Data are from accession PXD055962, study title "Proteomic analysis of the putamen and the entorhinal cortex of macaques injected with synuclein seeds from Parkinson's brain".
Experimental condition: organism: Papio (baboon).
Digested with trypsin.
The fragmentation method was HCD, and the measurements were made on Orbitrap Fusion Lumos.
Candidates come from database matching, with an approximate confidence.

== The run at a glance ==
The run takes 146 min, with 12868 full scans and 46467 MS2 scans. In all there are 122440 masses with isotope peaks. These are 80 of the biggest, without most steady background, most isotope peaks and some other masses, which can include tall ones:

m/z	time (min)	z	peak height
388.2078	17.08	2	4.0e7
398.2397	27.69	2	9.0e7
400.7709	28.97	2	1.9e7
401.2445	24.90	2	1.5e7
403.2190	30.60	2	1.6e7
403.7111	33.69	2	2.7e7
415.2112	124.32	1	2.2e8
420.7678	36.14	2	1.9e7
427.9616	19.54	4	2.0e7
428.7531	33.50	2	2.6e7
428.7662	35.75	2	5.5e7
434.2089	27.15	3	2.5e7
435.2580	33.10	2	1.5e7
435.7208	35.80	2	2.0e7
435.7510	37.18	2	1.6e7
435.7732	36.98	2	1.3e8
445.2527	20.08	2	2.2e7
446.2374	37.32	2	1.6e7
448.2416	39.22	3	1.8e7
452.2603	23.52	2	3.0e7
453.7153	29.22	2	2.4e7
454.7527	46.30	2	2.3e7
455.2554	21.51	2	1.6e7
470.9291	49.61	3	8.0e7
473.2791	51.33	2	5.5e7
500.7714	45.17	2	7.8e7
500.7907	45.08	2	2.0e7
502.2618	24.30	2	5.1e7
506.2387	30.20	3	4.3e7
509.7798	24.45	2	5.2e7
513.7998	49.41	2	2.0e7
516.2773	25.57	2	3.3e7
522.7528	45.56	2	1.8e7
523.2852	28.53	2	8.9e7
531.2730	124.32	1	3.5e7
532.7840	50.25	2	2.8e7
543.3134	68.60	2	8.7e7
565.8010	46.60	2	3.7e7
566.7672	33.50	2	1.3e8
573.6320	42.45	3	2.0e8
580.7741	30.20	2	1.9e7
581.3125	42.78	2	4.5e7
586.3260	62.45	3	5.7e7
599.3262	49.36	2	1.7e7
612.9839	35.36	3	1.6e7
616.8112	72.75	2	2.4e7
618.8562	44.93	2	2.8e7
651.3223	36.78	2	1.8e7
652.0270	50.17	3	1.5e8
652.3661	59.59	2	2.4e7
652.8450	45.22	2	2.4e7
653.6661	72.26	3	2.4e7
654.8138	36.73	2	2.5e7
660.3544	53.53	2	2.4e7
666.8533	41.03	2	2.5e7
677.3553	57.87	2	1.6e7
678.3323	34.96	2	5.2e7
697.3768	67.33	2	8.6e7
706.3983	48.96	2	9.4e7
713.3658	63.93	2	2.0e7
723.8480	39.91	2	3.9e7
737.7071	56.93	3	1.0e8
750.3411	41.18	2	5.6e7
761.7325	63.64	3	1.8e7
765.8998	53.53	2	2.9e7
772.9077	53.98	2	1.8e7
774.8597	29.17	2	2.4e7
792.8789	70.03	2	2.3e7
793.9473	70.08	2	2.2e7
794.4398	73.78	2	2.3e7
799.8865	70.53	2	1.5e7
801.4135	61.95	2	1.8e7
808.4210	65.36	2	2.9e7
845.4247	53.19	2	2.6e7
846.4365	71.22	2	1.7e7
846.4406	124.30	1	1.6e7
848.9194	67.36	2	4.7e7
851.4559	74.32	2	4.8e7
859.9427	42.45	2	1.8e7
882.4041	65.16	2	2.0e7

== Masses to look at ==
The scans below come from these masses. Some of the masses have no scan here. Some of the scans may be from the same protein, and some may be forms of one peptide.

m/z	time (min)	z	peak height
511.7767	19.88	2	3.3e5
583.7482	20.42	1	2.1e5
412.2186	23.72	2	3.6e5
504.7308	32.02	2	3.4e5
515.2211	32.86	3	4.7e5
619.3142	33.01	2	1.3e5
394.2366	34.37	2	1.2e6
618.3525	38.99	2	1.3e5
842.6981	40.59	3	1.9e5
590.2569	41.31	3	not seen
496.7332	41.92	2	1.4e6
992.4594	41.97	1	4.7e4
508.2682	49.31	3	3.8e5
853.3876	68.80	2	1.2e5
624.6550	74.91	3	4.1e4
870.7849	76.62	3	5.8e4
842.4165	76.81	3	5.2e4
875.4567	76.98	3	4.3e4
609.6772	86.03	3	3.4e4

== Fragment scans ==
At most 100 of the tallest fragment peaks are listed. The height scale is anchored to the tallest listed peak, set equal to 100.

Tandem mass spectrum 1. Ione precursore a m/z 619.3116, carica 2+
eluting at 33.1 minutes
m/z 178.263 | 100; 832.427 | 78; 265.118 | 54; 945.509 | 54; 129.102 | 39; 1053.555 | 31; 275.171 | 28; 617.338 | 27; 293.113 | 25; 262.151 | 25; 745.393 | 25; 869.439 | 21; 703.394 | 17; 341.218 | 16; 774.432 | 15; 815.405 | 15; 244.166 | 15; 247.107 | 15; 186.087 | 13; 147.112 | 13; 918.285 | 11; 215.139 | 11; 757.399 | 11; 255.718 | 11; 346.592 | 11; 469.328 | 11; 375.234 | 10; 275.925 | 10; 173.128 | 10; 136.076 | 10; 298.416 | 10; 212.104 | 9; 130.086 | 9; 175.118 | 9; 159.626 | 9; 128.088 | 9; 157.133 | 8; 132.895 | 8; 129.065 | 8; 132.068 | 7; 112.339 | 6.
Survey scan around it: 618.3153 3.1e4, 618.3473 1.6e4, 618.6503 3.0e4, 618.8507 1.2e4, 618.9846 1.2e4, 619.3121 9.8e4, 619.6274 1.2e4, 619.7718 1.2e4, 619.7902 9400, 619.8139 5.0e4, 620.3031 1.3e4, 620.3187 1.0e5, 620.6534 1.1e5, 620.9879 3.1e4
Fragment assignments: 175.118 -> y1+, 262.151 -> y2+, 375.234 -> y3+, 617.338 -> y5+, 745.393 -> y6+, 832.427 -> y7+, 945.509 -> y8+, 293.113 -> b2+, 815.405 -> y7-NH3+, 265.118 -> a2+, 136.076 -> imm. Y
Likeliest peptide: EYLSQNQLSR 99%

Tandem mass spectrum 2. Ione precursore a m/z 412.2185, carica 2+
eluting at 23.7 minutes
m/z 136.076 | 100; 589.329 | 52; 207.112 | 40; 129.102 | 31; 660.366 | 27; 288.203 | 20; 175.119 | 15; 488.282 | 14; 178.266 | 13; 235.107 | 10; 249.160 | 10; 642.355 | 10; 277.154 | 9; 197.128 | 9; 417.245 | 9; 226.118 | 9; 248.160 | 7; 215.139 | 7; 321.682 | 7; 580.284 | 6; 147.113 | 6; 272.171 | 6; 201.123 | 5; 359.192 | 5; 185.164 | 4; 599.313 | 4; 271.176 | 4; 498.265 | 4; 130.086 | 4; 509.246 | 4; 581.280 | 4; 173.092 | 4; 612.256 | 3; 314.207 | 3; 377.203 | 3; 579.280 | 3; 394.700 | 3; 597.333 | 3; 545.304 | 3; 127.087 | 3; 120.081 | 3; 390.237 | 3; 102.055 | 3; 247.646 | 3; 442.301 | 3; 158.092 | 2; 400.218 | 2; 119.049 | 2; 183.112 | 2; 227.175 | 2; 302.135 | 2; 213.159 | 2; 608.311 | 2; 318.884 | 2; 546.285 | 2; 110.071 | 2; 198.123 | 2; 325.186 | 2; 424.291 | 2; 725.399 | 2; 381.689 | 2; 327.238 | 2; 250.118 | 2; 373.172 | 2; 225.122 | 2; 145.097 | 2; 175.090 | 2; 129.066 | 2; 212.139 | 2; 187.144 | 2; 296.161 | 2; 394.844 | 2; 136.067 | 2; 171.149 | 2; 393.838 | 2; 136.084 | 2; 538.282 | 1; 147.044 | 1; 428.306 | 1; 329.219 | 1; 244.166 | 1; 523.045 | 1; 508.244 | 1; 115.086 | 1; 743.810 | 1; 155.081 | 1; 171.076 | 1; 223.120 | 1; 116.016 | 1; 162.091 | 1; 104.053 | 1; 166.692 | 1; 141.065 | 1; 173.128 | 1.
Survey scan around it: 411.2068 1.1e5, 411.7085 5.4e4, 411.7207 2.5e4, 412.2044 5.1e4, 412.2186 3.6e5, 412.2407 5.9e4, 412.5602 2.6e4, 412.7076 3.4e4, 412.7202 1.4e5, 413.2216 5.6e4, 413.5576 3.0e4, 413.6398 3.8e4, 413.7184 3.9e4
Fragment assignments: 175.119 -> y1+, 288.203 -> y2+, 417.245 -> y3+, 488.282 -> y4+, 589.329 -> y5+, 660.366 -> y6+, 235.107 -> b2+, 158.092 -> y1-NH3+, 271.176 -> y2-NH3+, 400.218 -> y3-NH3+, 642.355 -> y6-H2O+, 321.682 -> y6-H2O++, 207.112 -> a2+, 145.097 -> internal-AT-CO, 155.081 -> internal-AT-H2O, 173.092 -> internal-AT, 302.135 -> internal-TAE, 373.172 -> internal-ATAE, 102.055 -> imm. E, 136.076 -> imm. Y
Likeliest peptide: YATAEIR 99%

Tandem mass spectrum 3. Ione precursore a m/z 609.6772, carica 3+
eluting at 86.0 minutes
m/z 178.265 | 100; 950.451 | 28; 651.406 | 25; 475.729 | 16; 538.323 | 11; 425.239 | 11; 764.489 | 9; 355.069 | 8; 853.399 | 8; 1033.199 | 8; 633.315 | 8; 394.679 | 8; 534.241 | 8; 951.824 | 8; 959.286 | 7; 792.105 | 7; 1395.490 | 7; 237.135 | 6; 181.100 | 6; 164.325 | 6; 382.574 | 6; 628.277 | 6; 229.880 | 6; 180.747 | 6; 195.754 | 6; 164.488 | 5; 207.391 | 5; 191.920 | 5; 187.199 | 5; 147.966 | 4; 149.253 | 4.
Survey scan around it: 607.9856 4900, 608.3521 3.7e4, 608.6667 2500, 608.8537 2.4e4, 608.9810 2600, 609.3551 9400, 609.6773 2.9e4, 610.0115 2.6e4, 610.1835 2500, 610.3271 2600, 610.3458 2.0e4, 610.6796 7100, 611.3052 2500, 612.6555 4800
Fragment assignments: 534.241 -> y4+, 633.315 -> y5+, 853.399 -> y7+, 950.451 -> y8+, 475.729 -> y8++, 425.239 -> b4+, 538.323 -> b5+, 651.406 -> b6+, 764.489 -> b7+
Likeliest peptide: PLVDILILPGYVQAC(cam)R 90%

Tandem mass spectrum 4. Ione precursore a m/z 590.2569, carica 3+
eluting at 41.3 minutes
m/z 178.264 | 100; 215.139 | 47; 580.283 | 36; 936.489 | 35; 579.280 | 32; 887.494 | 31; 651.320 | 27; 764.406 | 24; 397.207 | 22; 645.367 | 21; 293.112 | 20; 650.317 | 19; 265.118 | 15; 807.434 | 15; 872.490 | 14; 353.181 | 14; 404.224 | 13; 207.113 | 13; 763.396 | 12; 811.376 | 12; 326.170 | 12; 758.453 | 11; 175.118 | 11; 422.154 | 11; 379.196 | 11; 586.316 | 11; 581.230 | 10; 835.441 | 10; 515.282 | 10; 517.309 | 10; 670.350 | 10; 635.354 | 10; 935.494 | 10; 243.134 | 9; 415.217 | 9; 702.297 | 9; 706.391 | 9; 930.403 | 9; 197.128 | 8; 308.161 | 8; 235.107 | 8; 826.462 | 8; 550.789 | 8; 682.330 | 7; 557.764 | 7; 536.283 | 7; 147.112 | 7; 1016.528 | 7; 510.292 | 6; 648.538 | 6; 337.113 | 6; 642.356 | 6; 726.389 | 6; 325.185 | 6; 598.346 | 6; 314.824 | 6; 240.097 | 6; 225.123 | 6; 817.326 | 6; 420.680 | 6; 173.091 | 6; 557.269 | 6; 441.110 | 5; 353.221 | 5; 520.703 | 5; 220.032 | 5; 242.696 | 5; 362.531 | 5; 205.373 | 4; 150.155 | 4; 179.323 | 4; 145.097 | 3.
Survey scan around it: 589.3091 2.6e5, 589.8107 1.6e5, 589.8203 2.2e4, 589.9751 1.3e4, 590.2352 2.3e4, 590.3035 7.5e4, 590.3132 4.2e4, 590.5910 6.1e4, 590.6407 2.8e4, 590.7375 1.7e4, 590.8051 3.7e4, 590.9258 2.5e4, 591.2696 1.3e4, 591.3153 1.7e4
Fragment assignments: 175.118 -> y1+, 702.297 -> y5+, 817.326 -> y6+, 930.403 -> y7+, 235.107 -> b2+, 207.113 -> a2+
Likeliest peptide: YAQDDFVLDHSEC(pam)R 35% / something unlisted 65%

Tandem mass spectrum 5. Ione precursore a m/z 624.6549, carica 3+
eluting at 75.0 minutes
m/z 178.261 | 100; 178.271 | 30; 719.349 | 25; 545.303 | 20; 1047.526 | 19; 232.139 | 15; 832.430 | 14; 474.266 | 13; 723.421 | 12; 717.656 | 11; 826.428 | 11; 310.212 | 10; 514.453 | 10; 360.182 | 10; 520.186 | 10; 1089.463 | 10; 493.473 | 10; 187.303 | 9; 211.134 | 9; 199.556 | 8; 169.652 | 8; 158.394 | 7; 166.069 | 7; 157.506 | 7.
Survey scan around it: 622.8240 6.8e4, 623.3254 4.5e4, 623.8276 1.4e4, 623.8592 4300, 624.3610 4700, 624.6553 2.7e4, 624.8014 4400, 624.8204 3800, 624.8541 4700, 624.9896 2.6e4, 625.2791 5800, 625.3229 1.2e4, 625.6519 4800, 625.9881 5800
Fragment assignments: 232.139 -> y2+, 474.266 -> y4+, 545.303 -> y5+, 719.349 -> y6+, 360.182 -> y6++, 832.430 -> y7+, 1047.526 -> y10+, 310.212 -> internal-PVI
Likeliest peptide: GEETPVIVGSALC(pam)ALEGR 40% / something unlisted 60%

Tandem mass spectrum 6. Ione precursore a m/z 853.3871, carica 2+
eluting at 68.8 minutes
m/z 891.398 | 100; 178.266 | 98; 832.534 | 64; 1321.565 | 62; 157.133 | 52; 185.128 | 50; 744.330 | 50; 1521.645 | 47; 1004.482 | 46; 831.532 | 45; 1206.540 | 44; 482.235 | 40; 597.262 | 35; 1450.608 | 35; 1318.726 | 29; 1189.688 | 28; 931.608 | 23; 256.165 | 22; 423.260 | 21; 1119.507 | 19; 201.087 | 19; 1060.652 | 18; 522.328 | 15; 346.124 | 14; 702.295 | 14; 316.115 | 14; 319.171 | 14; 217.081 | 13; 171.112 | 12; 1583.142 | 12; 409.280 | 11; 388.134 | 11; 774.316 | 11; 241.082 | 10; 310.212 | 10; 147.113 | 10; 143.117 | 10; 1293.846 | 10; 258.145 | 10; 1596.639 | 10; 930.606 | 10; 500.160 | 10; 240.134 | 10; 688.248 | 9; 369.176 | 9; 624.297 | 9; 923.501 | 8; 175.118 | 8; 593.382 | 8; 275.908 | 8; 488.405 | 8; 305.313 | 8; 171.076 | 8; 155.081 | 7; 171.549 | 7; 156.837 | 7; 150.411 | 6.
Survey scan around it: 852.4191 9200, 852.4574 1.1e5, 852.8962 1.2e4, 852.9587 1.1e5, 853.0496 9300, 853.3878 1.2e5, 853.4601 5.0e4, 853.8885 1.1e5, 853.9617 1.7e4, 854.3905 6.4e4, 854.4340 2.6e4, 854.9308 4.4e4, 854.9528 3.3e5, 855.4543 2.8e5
Fragment assignments: 175.118 -> y1+, 319.171 -> y3+, 482.235 -> y4+, 597.262 -> y5+, 744.330 -> y6+, 891.398 -> y7+, 1004.482 -> y8+, 1119.507 -> y9+, 1206.540 -> y10+, 1321.565 -> y11+, 1450.608 -> y12+, 1521.645 -> y13+, 185.128 -> b2+, 256.165 -> b3+, 702.295 -> b7+, 157.133 -> a2+, 201.087 -> internal-AE, 316.115 -> internal-AED
Likeliest peptide: ALAEDSDIFFDYSGR 99%
Likely interfering peptide: VASEEEEVPLVVYLK, 2+, precursor 852.46. Ions: 147.113 -> y1+, 171.112 -> b2+, 258.145 -> b3+, 423.260 -> y3+, 522.328 -> y4+, 774.316 -> b7+, 831.532 -> y7+, 930.606 -> y8+

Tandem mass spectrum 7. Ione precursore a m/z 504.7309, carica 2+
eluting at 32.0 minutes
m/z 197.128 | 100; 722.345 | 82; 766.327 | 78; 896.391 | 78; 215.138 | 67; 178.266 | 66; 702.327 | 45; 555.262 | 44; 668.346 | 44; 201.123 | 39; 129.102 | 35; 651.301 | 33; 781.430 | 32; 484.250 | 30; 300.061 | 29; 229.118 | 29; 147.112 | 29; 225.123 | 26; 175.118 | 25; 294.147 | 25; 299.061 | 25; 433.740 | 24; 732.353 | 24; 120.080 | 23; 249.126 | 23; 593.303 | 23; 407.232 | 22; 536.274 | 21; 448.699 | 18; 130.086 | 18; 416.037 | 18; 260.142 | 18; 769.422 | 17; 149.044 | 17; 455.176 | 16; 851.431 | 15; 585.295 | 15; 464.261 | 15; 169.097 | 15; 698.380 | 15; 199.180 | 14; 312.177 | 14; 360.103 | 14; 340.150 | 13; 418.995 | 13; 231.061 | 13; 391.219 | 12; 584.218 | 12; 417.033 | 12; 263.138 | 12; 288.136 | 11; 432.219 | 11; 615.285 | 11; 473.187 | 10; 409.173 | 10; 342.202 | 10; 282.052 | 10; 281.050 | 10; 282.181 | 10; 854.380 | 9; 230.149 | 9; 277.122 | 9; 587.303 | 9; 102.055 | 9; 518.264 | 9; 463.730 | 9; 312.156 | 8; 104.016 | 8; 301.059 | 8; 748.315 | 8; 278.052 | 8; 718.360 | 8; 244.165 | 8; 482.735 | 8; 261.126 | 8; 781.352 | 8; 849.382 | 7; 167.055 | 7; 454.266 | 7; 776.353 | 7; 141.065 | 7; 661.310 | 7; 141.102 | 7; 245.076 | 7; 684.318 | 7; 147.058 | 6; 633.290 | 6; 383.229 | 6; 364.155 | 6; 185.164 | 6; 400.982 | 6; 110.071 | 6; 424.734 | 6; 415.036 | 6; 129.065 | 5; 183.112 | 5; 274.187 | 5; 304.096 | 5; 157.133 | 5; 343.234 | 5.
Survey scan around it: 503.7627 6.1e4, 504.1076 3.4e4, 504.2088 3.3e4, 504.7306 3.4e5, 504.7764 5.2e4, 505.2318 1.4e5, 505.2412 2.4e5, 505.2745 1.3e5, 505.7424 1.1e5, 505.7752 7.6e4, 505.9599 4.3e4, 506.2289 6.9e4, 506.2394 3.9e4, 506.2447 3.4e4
Fragment assignments: 147.112 -> y1+, 294.147 -> y2+, 407.232 -> y3+, 536.274 -> y4+, 651.301 -> y5+, 766.327 -> y6+, 473.187 -> b4+, 129.102 -> y1-H2O+, 130.086 -> y1-NH3+, 230.149 -> y2-CH4SO+, 277.122 -> y2-NH3+, 343.234 -> y3-CH4SO+, 518.264 -> y4-H2O+, 587.303 -> y5-CH4SO+, 633.290 -> y5-H2O+, 702.327 -> y6-CH4SO+, 748.315 -> y6-H2O+, 225.123 -> b2-H2O+, 340.150 -> b3-H2O+, 455.176 -> b4-H2O+, 584.218 -> b5-H2O+, 102.055 -> a1+, 215.138 -> a2+, 360.103 -> internal-DDE
Likeliest peptide: ELDDELM(ox)K 99%

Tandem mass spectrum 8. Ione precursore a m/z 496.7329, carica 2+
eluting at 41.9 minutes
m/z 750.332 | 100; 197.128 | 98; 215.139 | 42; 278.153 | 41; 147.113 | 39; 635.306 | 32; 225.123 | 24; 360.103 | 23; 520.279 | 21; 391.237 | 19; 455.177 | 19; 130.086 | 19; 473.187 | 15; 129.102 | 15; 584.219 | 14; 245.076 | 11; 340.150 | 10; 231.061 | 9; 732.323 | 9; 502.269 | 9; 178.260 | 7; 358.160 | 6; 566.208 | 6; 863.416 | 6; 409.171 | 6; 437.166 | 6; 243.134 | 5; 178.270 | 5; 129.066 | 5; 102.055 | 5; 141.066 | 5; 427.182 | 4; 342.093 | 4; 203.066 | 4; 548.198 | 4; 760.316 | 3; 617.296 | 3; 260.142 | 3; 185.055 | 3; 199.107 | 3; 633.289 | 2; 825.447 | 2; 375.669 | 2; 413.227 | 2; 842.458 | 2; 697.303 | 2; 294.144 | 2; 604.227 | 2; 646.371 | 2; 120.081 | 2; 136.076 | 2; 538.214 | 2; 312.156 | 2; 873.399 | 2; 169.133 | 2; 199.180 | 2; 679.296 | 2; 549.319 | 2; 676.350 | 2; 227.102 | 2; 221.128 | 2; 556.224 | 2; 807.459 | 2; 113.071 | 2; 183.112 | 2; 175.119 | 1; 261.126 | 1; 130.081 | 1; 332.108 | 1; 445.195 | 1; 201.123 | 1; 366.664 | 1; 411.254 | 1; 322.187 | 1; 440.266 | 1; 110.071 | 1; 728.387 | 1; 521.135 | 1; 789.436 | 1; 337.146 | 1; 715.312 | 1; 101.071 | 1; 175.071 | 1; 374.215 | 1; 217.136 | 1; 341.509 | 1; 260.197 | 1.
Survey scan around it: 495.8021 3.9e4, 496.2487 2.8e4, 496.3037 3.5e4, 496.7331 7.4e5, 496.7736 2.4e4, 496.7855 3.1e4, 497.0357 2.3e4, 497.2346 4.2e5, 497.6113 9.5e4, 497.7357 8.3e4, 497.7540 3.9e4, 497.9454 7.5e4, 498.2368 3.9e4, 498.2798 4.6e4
Against scan 7, this peptide measures about 16.00 Da lighter. Shared peaks include scan 7's b4+ and y1+. Moved by the same mass: that scan's y2+ to 278.153, y3+ to 391.237, y4+ to 520.279, y5+ to 635.306, y6+ to 750.332.
Fragment assignments: 147.113 -> y1+, 278.153 -> y2+, 391.237 -> y3+, 520.279 -> y4+, 635.306 -> y5+, 750.332 -> y6+, 375.669 -> y6++, 863.416 -> y7+, 243.134 -> b2+, 358.160 -> b3+, 473.187 -> b4+, 715.312 -> b6+, 129.102 -> y1-H2O+, 130.086 -> y1-NH3+, 260.142 -> y2-H2O+, 261.126 -> y2-NH3+, 502.269 -> y4-H2O+, 617.296 -> y5-H2O+, 732.323 -> y6-H2O+, 366.664 -> y6-H2O++, 225.123 -> b2-H2O+, 340.150 -> b3-H2O+, 455.177 -> b4-H2O+, 584.219 -> b5-H2O+, 697.303 -> b6-H2O+, 102.055 -> a1+, 215.139 -> a2+, 445.195 -> a4+, 203.066 -> internal-DD-CO, 231.061 -> internal-DD, 245.076 -> internal-DE, 342.093 -> internal-DDE-H2O, 360.103 -> internal-DDE
Likeliest peptide: ELDDELMK 99%

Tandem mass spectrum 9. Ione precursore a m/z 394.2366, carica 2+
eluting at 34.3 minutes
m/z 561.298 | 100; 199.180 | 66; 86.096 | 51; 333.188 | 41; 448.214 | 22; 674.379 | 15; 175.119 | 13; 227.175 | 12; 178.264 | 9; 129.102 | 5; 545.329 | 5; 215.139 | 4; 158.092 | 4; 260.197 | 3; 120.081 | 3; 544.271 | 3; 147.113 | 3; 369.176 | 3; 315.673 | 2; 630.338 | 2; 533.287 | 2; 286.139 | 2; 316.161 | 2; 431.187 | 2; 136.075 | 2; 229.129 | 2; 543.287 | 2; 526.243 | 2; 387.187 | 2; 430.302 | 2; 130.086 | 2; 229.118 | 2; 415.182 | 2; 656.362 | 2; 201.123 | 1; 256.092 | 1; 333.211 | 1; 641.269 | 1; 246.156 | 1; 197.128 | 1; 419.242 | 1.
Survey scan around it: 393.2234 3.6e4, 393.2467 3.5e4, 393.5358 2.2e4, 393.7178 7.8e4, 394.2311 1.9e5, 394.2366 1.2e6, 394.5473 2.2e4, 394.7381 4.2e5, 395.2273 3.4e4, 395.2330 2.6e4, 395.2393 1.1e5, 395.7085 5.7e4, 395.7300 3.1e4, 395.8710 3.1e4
Fragment assignments: 175.119 -> y1+, 246.156 -> y2+, 333.188 -> y3+, 448.214 -> y4+, 561.298 -> y5+, 674.379 -> y6+, 227.175 -> b2+, 158.092 -> y1-NH3+, 229.129 -> y2-NH3+, 316.161 -> y3-NH3+, 431.187 -> y4-NH3+, 543.287 -> y5-H2O+, 544.271 -> y5-NH3+, 199.180 -> a2+, 201.123 -> internal-LD-CO, 229.118 -> internal-LD, 387.187 -> internal-LDSA, 86.096 -> imm. L/I
Likeliest peptide: LILDSAR 95%

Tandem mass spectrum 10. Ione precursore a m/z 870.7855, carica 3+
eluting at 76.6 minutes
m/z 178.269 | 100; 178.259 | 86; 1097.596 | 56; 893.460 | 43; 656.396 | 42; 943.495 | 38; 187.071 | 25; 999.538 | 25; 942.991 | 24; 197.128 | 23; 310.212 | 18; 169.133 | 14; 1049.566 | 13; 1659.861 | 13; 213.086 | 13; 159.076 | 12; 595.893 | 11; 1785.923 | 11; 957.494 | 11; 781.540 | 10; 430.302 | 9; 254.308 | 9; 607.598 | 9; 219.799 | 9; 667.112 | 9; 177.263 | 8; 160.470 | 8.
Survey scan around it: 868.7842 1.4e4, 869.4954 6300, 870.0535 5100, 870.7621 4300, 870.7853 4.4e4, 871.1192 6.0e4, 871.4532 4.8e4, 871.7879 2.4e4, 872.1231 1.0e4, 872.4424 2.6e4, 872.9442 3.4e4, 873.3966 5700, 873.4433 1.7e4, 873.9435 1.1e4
Fragment assignments: 430.302 -> y4+, 656.396 -> y6+, 1785.923 -> y17+, 893.460 -> y17++, 942.991 -> y18++, 999.538 -> y19++, 1097.596 -> y21++, 187.071 -> b2+, 159.076 -> a2+, 310.212 -> internal-PVI, 943.495 -> y18++ iso1
Likeliest peptide: GEETPVIVGSALC(cam)ALEGRDPELGLK 90%

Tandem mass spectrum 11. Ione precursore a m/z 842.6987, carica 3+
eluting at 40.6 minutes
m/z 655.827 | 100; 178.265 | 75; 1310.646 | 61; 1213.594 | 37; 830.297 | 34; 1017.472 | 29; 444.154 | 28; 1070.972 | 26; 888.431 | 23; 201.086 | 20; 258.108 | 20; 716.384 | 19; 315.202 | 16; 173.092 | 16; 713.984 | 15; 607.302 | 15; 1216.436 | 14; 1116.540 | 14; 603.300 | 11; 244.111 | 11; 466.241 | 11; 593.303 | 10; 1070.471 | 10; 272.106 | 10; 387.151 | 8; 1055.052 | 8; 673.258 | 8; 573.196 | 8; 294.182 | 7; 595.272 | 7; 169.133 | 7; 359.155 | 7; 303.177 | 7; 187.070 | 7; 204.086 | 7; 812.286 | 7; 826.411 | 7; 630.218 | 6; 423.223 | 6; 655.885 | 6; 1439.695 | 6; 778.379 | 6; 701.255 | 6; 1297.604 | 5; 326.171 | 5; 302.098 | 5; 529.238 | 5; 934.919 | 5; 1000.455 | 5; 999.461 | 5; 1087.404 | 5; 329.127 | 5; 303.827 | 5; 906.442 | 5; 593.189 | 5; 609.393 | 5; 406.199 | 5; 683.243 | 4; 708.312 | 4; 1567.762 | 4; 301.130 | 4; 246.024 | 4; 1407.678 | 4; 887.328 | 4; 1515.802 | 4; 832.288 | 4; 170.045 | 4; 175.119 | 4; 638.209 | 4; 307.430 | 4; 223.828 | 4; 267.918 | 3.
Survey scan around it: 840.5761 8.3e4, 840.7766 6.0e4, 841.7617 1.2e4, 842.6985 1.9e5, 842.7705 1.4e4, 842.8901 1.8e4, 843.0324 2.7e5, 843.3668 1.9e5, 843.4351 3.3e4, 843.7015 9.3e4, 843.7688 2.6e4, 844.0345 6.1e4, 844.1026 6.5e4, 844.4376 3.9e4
Fragment assignments: 175.119 -> y1+, 303.177 -> y2+, 466.241 -> y3+, 603.300 -> y4+, 716.384 -> y5+, 888.431 -> y7+, 1017.472 -> y8+, 1116.540 -> y9+, 1213.594 -> y10+, 607.302 -> y10++, 1310.646 -> y11+, 655.827 -> y11++, 1439.695 -> y12+, 1567.762 -> y14+, 934.919 -> y17++, 1070.471 -> y19++, 201.086 -> b2+, 258.108 -> b3+, 387.151 -> b4+, 830.297 -> b8+, 1087.404 -> b11+, 1216.436 -> b12+, 999.461 -> y8-H2O+, 1000.455 -> y8-NH3+, 812.286 -> b8-H2O+, 173.092 -> a2+, 359.155 -> a4+, 187.070 -> internal-EG, 244.111 -> internal-PC(pam)-CO, 272.106 -> internal-PC(pam), 294.182 -> internal-PPV, 301.130 -> internal-HY, 302.098 -> internal-GDE, 326.171 -> internal-PVE, 329.127 -> internal-PC(pam)G, 423.223 -> internal-EPPV, 444.154 -> internal-PC(pam)GD, 529.238 -> internal-DIHY, 573.196 -> internal-PC(pam)GDE, 595.272 -> internal-PPVEGD, 630.218 -> internal-PC(pam)GDEG
Likeliest peptide: AEGEPC(pam)GDEGAEPPVEGDIHYQR 75% / something unlisted 25%

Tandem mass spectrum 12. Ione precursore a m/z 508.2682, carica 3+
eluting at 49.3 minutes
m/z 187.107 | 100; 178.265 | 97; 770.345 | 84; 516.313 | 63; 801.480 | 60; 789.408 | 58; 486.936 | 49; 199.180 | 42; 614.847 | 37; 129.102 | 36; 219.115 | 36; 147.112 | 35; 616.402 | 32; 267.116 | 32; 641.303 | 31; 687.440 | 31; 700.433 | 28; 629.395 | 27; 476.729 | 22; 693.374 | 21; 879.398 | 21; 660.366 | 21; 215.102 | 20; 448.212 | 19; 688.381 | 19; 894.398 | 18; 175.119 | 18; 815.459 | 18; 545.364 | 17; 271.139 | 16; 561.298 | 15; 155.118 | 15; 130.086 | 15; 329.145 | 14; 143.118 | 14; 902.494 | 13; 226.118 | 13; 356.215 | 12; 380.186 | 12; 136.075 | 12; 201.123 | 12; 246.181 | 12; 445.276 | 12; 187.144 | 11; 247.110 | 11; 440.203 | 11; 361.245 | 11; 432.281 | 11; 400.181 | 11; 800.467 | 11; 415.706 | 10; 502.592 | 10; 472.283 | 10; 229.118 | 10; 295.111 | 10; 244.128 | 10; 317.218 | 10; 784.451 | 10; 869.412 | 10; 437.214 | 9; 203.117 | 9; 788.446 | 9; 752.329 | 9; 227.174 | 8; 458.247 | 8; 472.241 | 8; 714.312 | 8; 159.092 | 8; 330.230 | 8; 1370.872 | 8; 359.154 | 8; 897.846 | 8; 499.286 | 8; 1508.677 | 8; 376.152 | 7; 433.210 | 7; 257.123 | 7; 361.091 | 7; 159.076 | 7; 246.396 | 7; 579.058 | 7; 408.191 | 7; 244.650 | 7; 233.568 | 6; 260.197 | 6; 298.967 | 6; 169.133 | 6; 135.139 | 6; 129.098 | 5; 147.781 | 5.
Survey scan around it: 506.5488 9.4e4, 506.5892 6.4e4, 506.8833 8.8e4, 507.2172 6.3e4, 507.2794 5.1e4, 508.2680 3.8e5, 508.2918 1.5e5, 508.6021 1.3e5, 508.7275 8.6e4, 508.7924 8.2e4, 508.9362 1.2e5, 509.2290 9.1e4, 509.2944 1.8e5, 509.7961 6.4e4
Fragment assignments: 147.112 -> y1+, 246.181 -> y2+, 317.218 -> y3+, 445.276 -> y4+, 516.313 -> y5+, 629.395 -> y6+, 700.433 -> y7+, 815.459 -> y8+, 472.283 -> y9++, 614.847 -> y12++, 688.381 -> y13++, 295.111 -> b2+, 894.398 -> b8+, 129.102 -> y1-H2O+, 130.086 -> y1-NH3+, 499.286 -> y5-NH3+, 267.116 -> a2+, 486.936 -> prec-CH4SO+++, 502.592 -> prec-NH3+++, 271.139 -> internal-AQA, 359.154 -> internal-DKD, 433.210 -> internal-FGID, 472.241 -> internal-IDKD
Likeliest peptide: M(ox)FGIDKDAIAQAVK 99%

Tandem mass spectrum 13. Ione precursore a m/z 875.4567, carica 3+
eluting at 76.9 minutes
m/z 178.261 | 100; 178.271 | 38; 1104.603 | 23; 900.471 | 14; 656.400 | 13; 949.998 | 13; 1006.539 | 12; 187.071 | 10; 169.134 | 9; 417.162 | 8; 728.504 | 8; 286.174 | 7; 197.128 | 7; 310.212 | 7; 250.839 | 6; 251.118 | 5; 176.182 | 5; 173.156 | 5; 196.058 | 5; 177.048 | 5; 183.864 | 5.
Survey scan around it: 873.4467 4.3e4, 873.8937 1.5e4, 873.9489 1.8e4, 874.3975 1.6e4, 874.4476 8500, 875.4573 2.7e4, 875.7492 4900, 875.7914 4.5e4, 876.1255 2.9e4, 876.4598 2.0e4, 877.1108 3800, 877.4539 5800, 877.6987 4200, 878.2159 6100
Fragment assignments: 656.400 -> y6+, 900.471 -> y17++, 949.998 -> y18++, 1006.539 -> y19++, 1104.603 -> y21++, 187.071 -> b2+, 417.162 -> b4+, 310.212 -> internal-PVI
Likeliest peptide: GEETPVIVGSALC(cam)ALEGRD(me)PELGLK 15% / GEETPVIVGSALC(cam)ALE(me)GRDPELGLK 10% / GEETPVIVGSALC(cam)ALEGR(me)DPELGLK 10% / something unlisted 65%
The fragments leave the site open.

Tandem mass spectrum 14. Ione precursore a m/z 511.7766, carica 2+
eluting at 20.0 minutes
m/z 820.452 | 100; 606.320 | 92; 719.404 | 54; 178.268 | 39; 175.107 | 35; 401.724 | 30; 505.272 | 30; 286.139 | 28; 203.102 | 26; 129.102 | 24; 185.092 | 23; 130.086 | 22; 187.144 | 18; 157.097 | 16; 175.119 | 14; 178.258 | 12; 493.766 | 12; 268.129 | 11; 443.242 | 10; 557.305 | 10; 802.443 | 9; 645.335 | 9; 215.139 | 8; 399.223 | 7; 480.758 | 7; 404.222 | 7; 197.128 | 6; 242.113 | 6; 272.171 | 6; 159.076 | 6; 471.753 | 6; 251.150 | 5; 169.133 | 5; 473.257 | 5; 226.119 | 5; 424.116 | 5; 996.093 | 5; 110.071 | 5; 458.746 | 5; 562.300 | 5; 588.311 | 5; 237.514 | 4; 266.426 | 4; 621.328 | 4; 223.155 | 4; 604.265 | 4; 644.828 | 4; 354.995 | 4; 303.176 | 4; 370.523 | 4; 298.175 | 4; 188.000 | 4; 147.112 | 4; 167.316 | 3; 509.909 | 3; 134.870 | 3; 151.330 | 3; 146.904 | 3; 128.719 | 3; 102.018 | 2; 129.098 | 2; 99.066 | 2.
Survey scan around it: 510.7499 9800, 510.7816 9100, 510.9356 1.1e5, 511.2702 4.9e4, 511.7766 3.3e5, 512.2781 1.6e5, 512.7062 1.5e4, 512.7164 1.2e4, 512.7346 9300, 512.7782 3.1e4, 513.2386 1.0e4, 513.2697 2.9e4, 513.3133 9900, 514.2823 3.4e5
Fragment assignments: 175.119 -> y1+, 303.176 -> y2+, 404.222 -> y3+, 505.272 -> y4+, 606.320 -> y5+, 719.404 -> y6+, 820.452 -> y7+, 203.102 -> b2+, 588.311 -> y5-H2O+, 802.443 -> y7-H2O+, 401.724 -> y7-H2O++, 185.092 -> b2-H2O+, 286.139 -> b3-H2O+, 399.223 -> b4-H2O+, 175.107 -> a2+, 187.144 -> internal-TL-CO, 197.128 -> internal-TL-H2O, 215.139 -> internal-TL
Likeliest peptide: TTTLTTTQR 99%

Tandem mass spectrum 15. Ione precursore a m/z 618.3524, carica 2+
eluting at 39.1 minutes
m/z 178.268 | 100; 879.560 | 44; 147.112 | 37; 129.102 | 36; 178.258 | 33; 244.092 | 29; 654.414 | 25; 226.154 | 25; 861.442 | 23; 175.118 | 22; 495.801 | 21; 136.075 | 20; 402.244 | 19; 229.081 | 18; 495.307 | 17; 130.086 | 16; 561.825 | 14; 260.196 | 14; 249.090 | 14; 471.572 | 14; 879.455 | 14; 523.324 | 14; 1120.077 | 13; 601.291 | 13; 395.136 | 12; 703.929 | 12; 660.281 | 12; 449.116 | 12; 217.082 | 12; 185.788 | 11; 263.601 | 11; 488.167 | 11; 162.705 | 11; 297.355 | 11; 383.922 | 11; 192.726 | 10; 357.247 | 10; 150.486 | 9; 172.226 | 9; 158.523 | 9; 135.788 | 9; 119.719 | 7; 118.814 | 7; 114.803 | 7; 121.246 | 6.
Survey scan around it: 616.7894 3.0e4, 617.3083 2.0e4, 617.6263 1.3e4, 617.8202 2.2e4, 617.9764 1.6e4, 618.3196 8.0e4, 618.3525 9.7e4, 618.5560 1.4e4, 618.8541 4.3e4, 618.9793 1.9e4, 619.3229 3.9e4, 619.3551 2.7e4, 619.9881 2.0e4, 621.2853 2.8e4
Fragment assignments: 147.112 -> y1+, 260.196 -> y2+, 357.247 -> y3+, 654.414 -> y6+, 879.560 -> y8+, 561.825 -> y10++, 229.081 -> b2+, 879.455 -> b8+, 129.102 -> y1-H2O+, 130.086 -> y1-NH3+, 495.307 -> y9-H2O++, 495.801 -> y9-NH3++, 861.442 -> b8-H2O+, 523.324 -> internal-PKPIS
Likeliest peptide: (ac)-ADQPKPISPLK 99%

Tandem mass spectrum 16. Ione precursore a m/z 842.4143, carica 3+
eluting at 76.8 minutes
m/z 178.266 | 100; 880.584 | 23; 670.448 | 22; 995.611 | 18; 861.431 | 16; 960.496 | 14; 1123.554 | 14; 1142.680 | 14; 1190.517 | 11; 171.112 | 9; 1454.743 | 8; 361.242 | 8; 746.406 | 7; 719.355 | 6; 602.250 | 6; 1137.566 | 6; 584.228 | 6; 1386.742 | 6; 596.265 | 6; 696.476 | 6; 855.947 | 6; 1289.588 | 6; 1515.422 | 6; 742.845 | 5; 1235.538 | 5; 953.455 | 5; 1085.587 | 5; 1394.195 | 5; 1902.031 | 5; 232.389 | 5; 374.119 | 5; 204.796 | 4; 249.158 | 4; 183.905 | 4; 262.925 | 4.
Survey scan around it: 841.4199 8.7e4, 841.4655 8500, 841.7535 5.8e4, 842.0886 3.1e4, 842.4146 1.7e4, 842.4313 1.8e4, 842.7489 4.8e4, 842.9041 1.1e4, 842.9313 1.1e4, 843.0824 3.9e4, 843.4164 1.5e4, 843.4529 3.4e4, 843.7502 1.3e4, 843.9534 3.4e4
Fragment assignments: 746.406 -> y7+, 861.431 -> y8+, 960.496 -> y9+, 1123.554 -> y10+, 1190.517 -> b10+, 1289.588 -> b11+, 584.228 -> b5-H2O+
Likeliest peptide: ELDDELM(ox)KEAVLYVDSQEAALK 90%

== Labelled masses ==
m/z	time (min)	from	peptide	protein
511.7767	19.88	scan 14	TTTLTTTQR	KIF5C
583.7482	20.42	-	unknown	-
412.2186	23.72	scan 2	YATAEIR	GDAP1L1
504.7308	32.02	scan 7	ELDDELM(ox)K	CRYM
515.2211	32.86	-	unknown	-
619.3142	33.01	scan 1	EYLSQNQLSR	RPS6KA2
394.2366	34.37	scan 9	LILDSAR	TKT
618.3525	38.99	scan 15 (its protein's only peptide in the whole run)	(ac)-ADQPKPISPLK	SLC25A20 (rests on one peptide)
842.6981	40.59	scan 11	AEGEPC(pam)GDEGAEPPVEGDIHYQR (uncertain)	SLC32A1, if the peptide is right
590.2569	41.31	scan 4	YAQDDFVLDHSEC(pam)R (only a guess)	Doublecortin domain-containing protein (A0A2I3NF72), if the peptide is right
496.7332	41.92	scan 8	ELDDELMK	CRYM
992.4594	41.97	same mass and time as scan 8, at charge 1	ELDDELMK	CRYM
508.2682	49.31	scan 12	M(ox)FGIDKDAIAQAVK	TKT
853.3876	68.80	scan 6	ALAEDSDIFFDYSGR	DYNC1I1
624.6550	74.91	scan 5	GEETPVIVGSALC(pam)ALEGR (only a guess)	TUFM, if the peptide is right
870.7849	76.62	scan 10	GEETPVIVGSALC(cam)ALEGRDPELGLK	TUFM
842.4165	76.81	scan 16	ELDDELM(ox)KEAVLYVDSQEAALK	CRYM
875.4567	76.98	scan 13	GEETPVIVGSALC(cam)ALEGRD(me)PELGLK (only a guess)	TUFM, if the peptide is right
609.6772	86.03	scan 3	PLVDILILPGYVQAC(cam)R	-

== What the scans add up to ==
- Scans 7, 8 and 16: 2 peptides of Ketimine reductase mu-crystallin (CRYM, A0A096NHA3, Papio anubis). These scans cover residues 235-256 of its 314 residues.
- Scans 9 and 12: 2 peptides of Transketolase (TKT, A0A2I3MAI1, Papio anubis). These scans cover residues 552-558 and 612-625 of its 631 residues.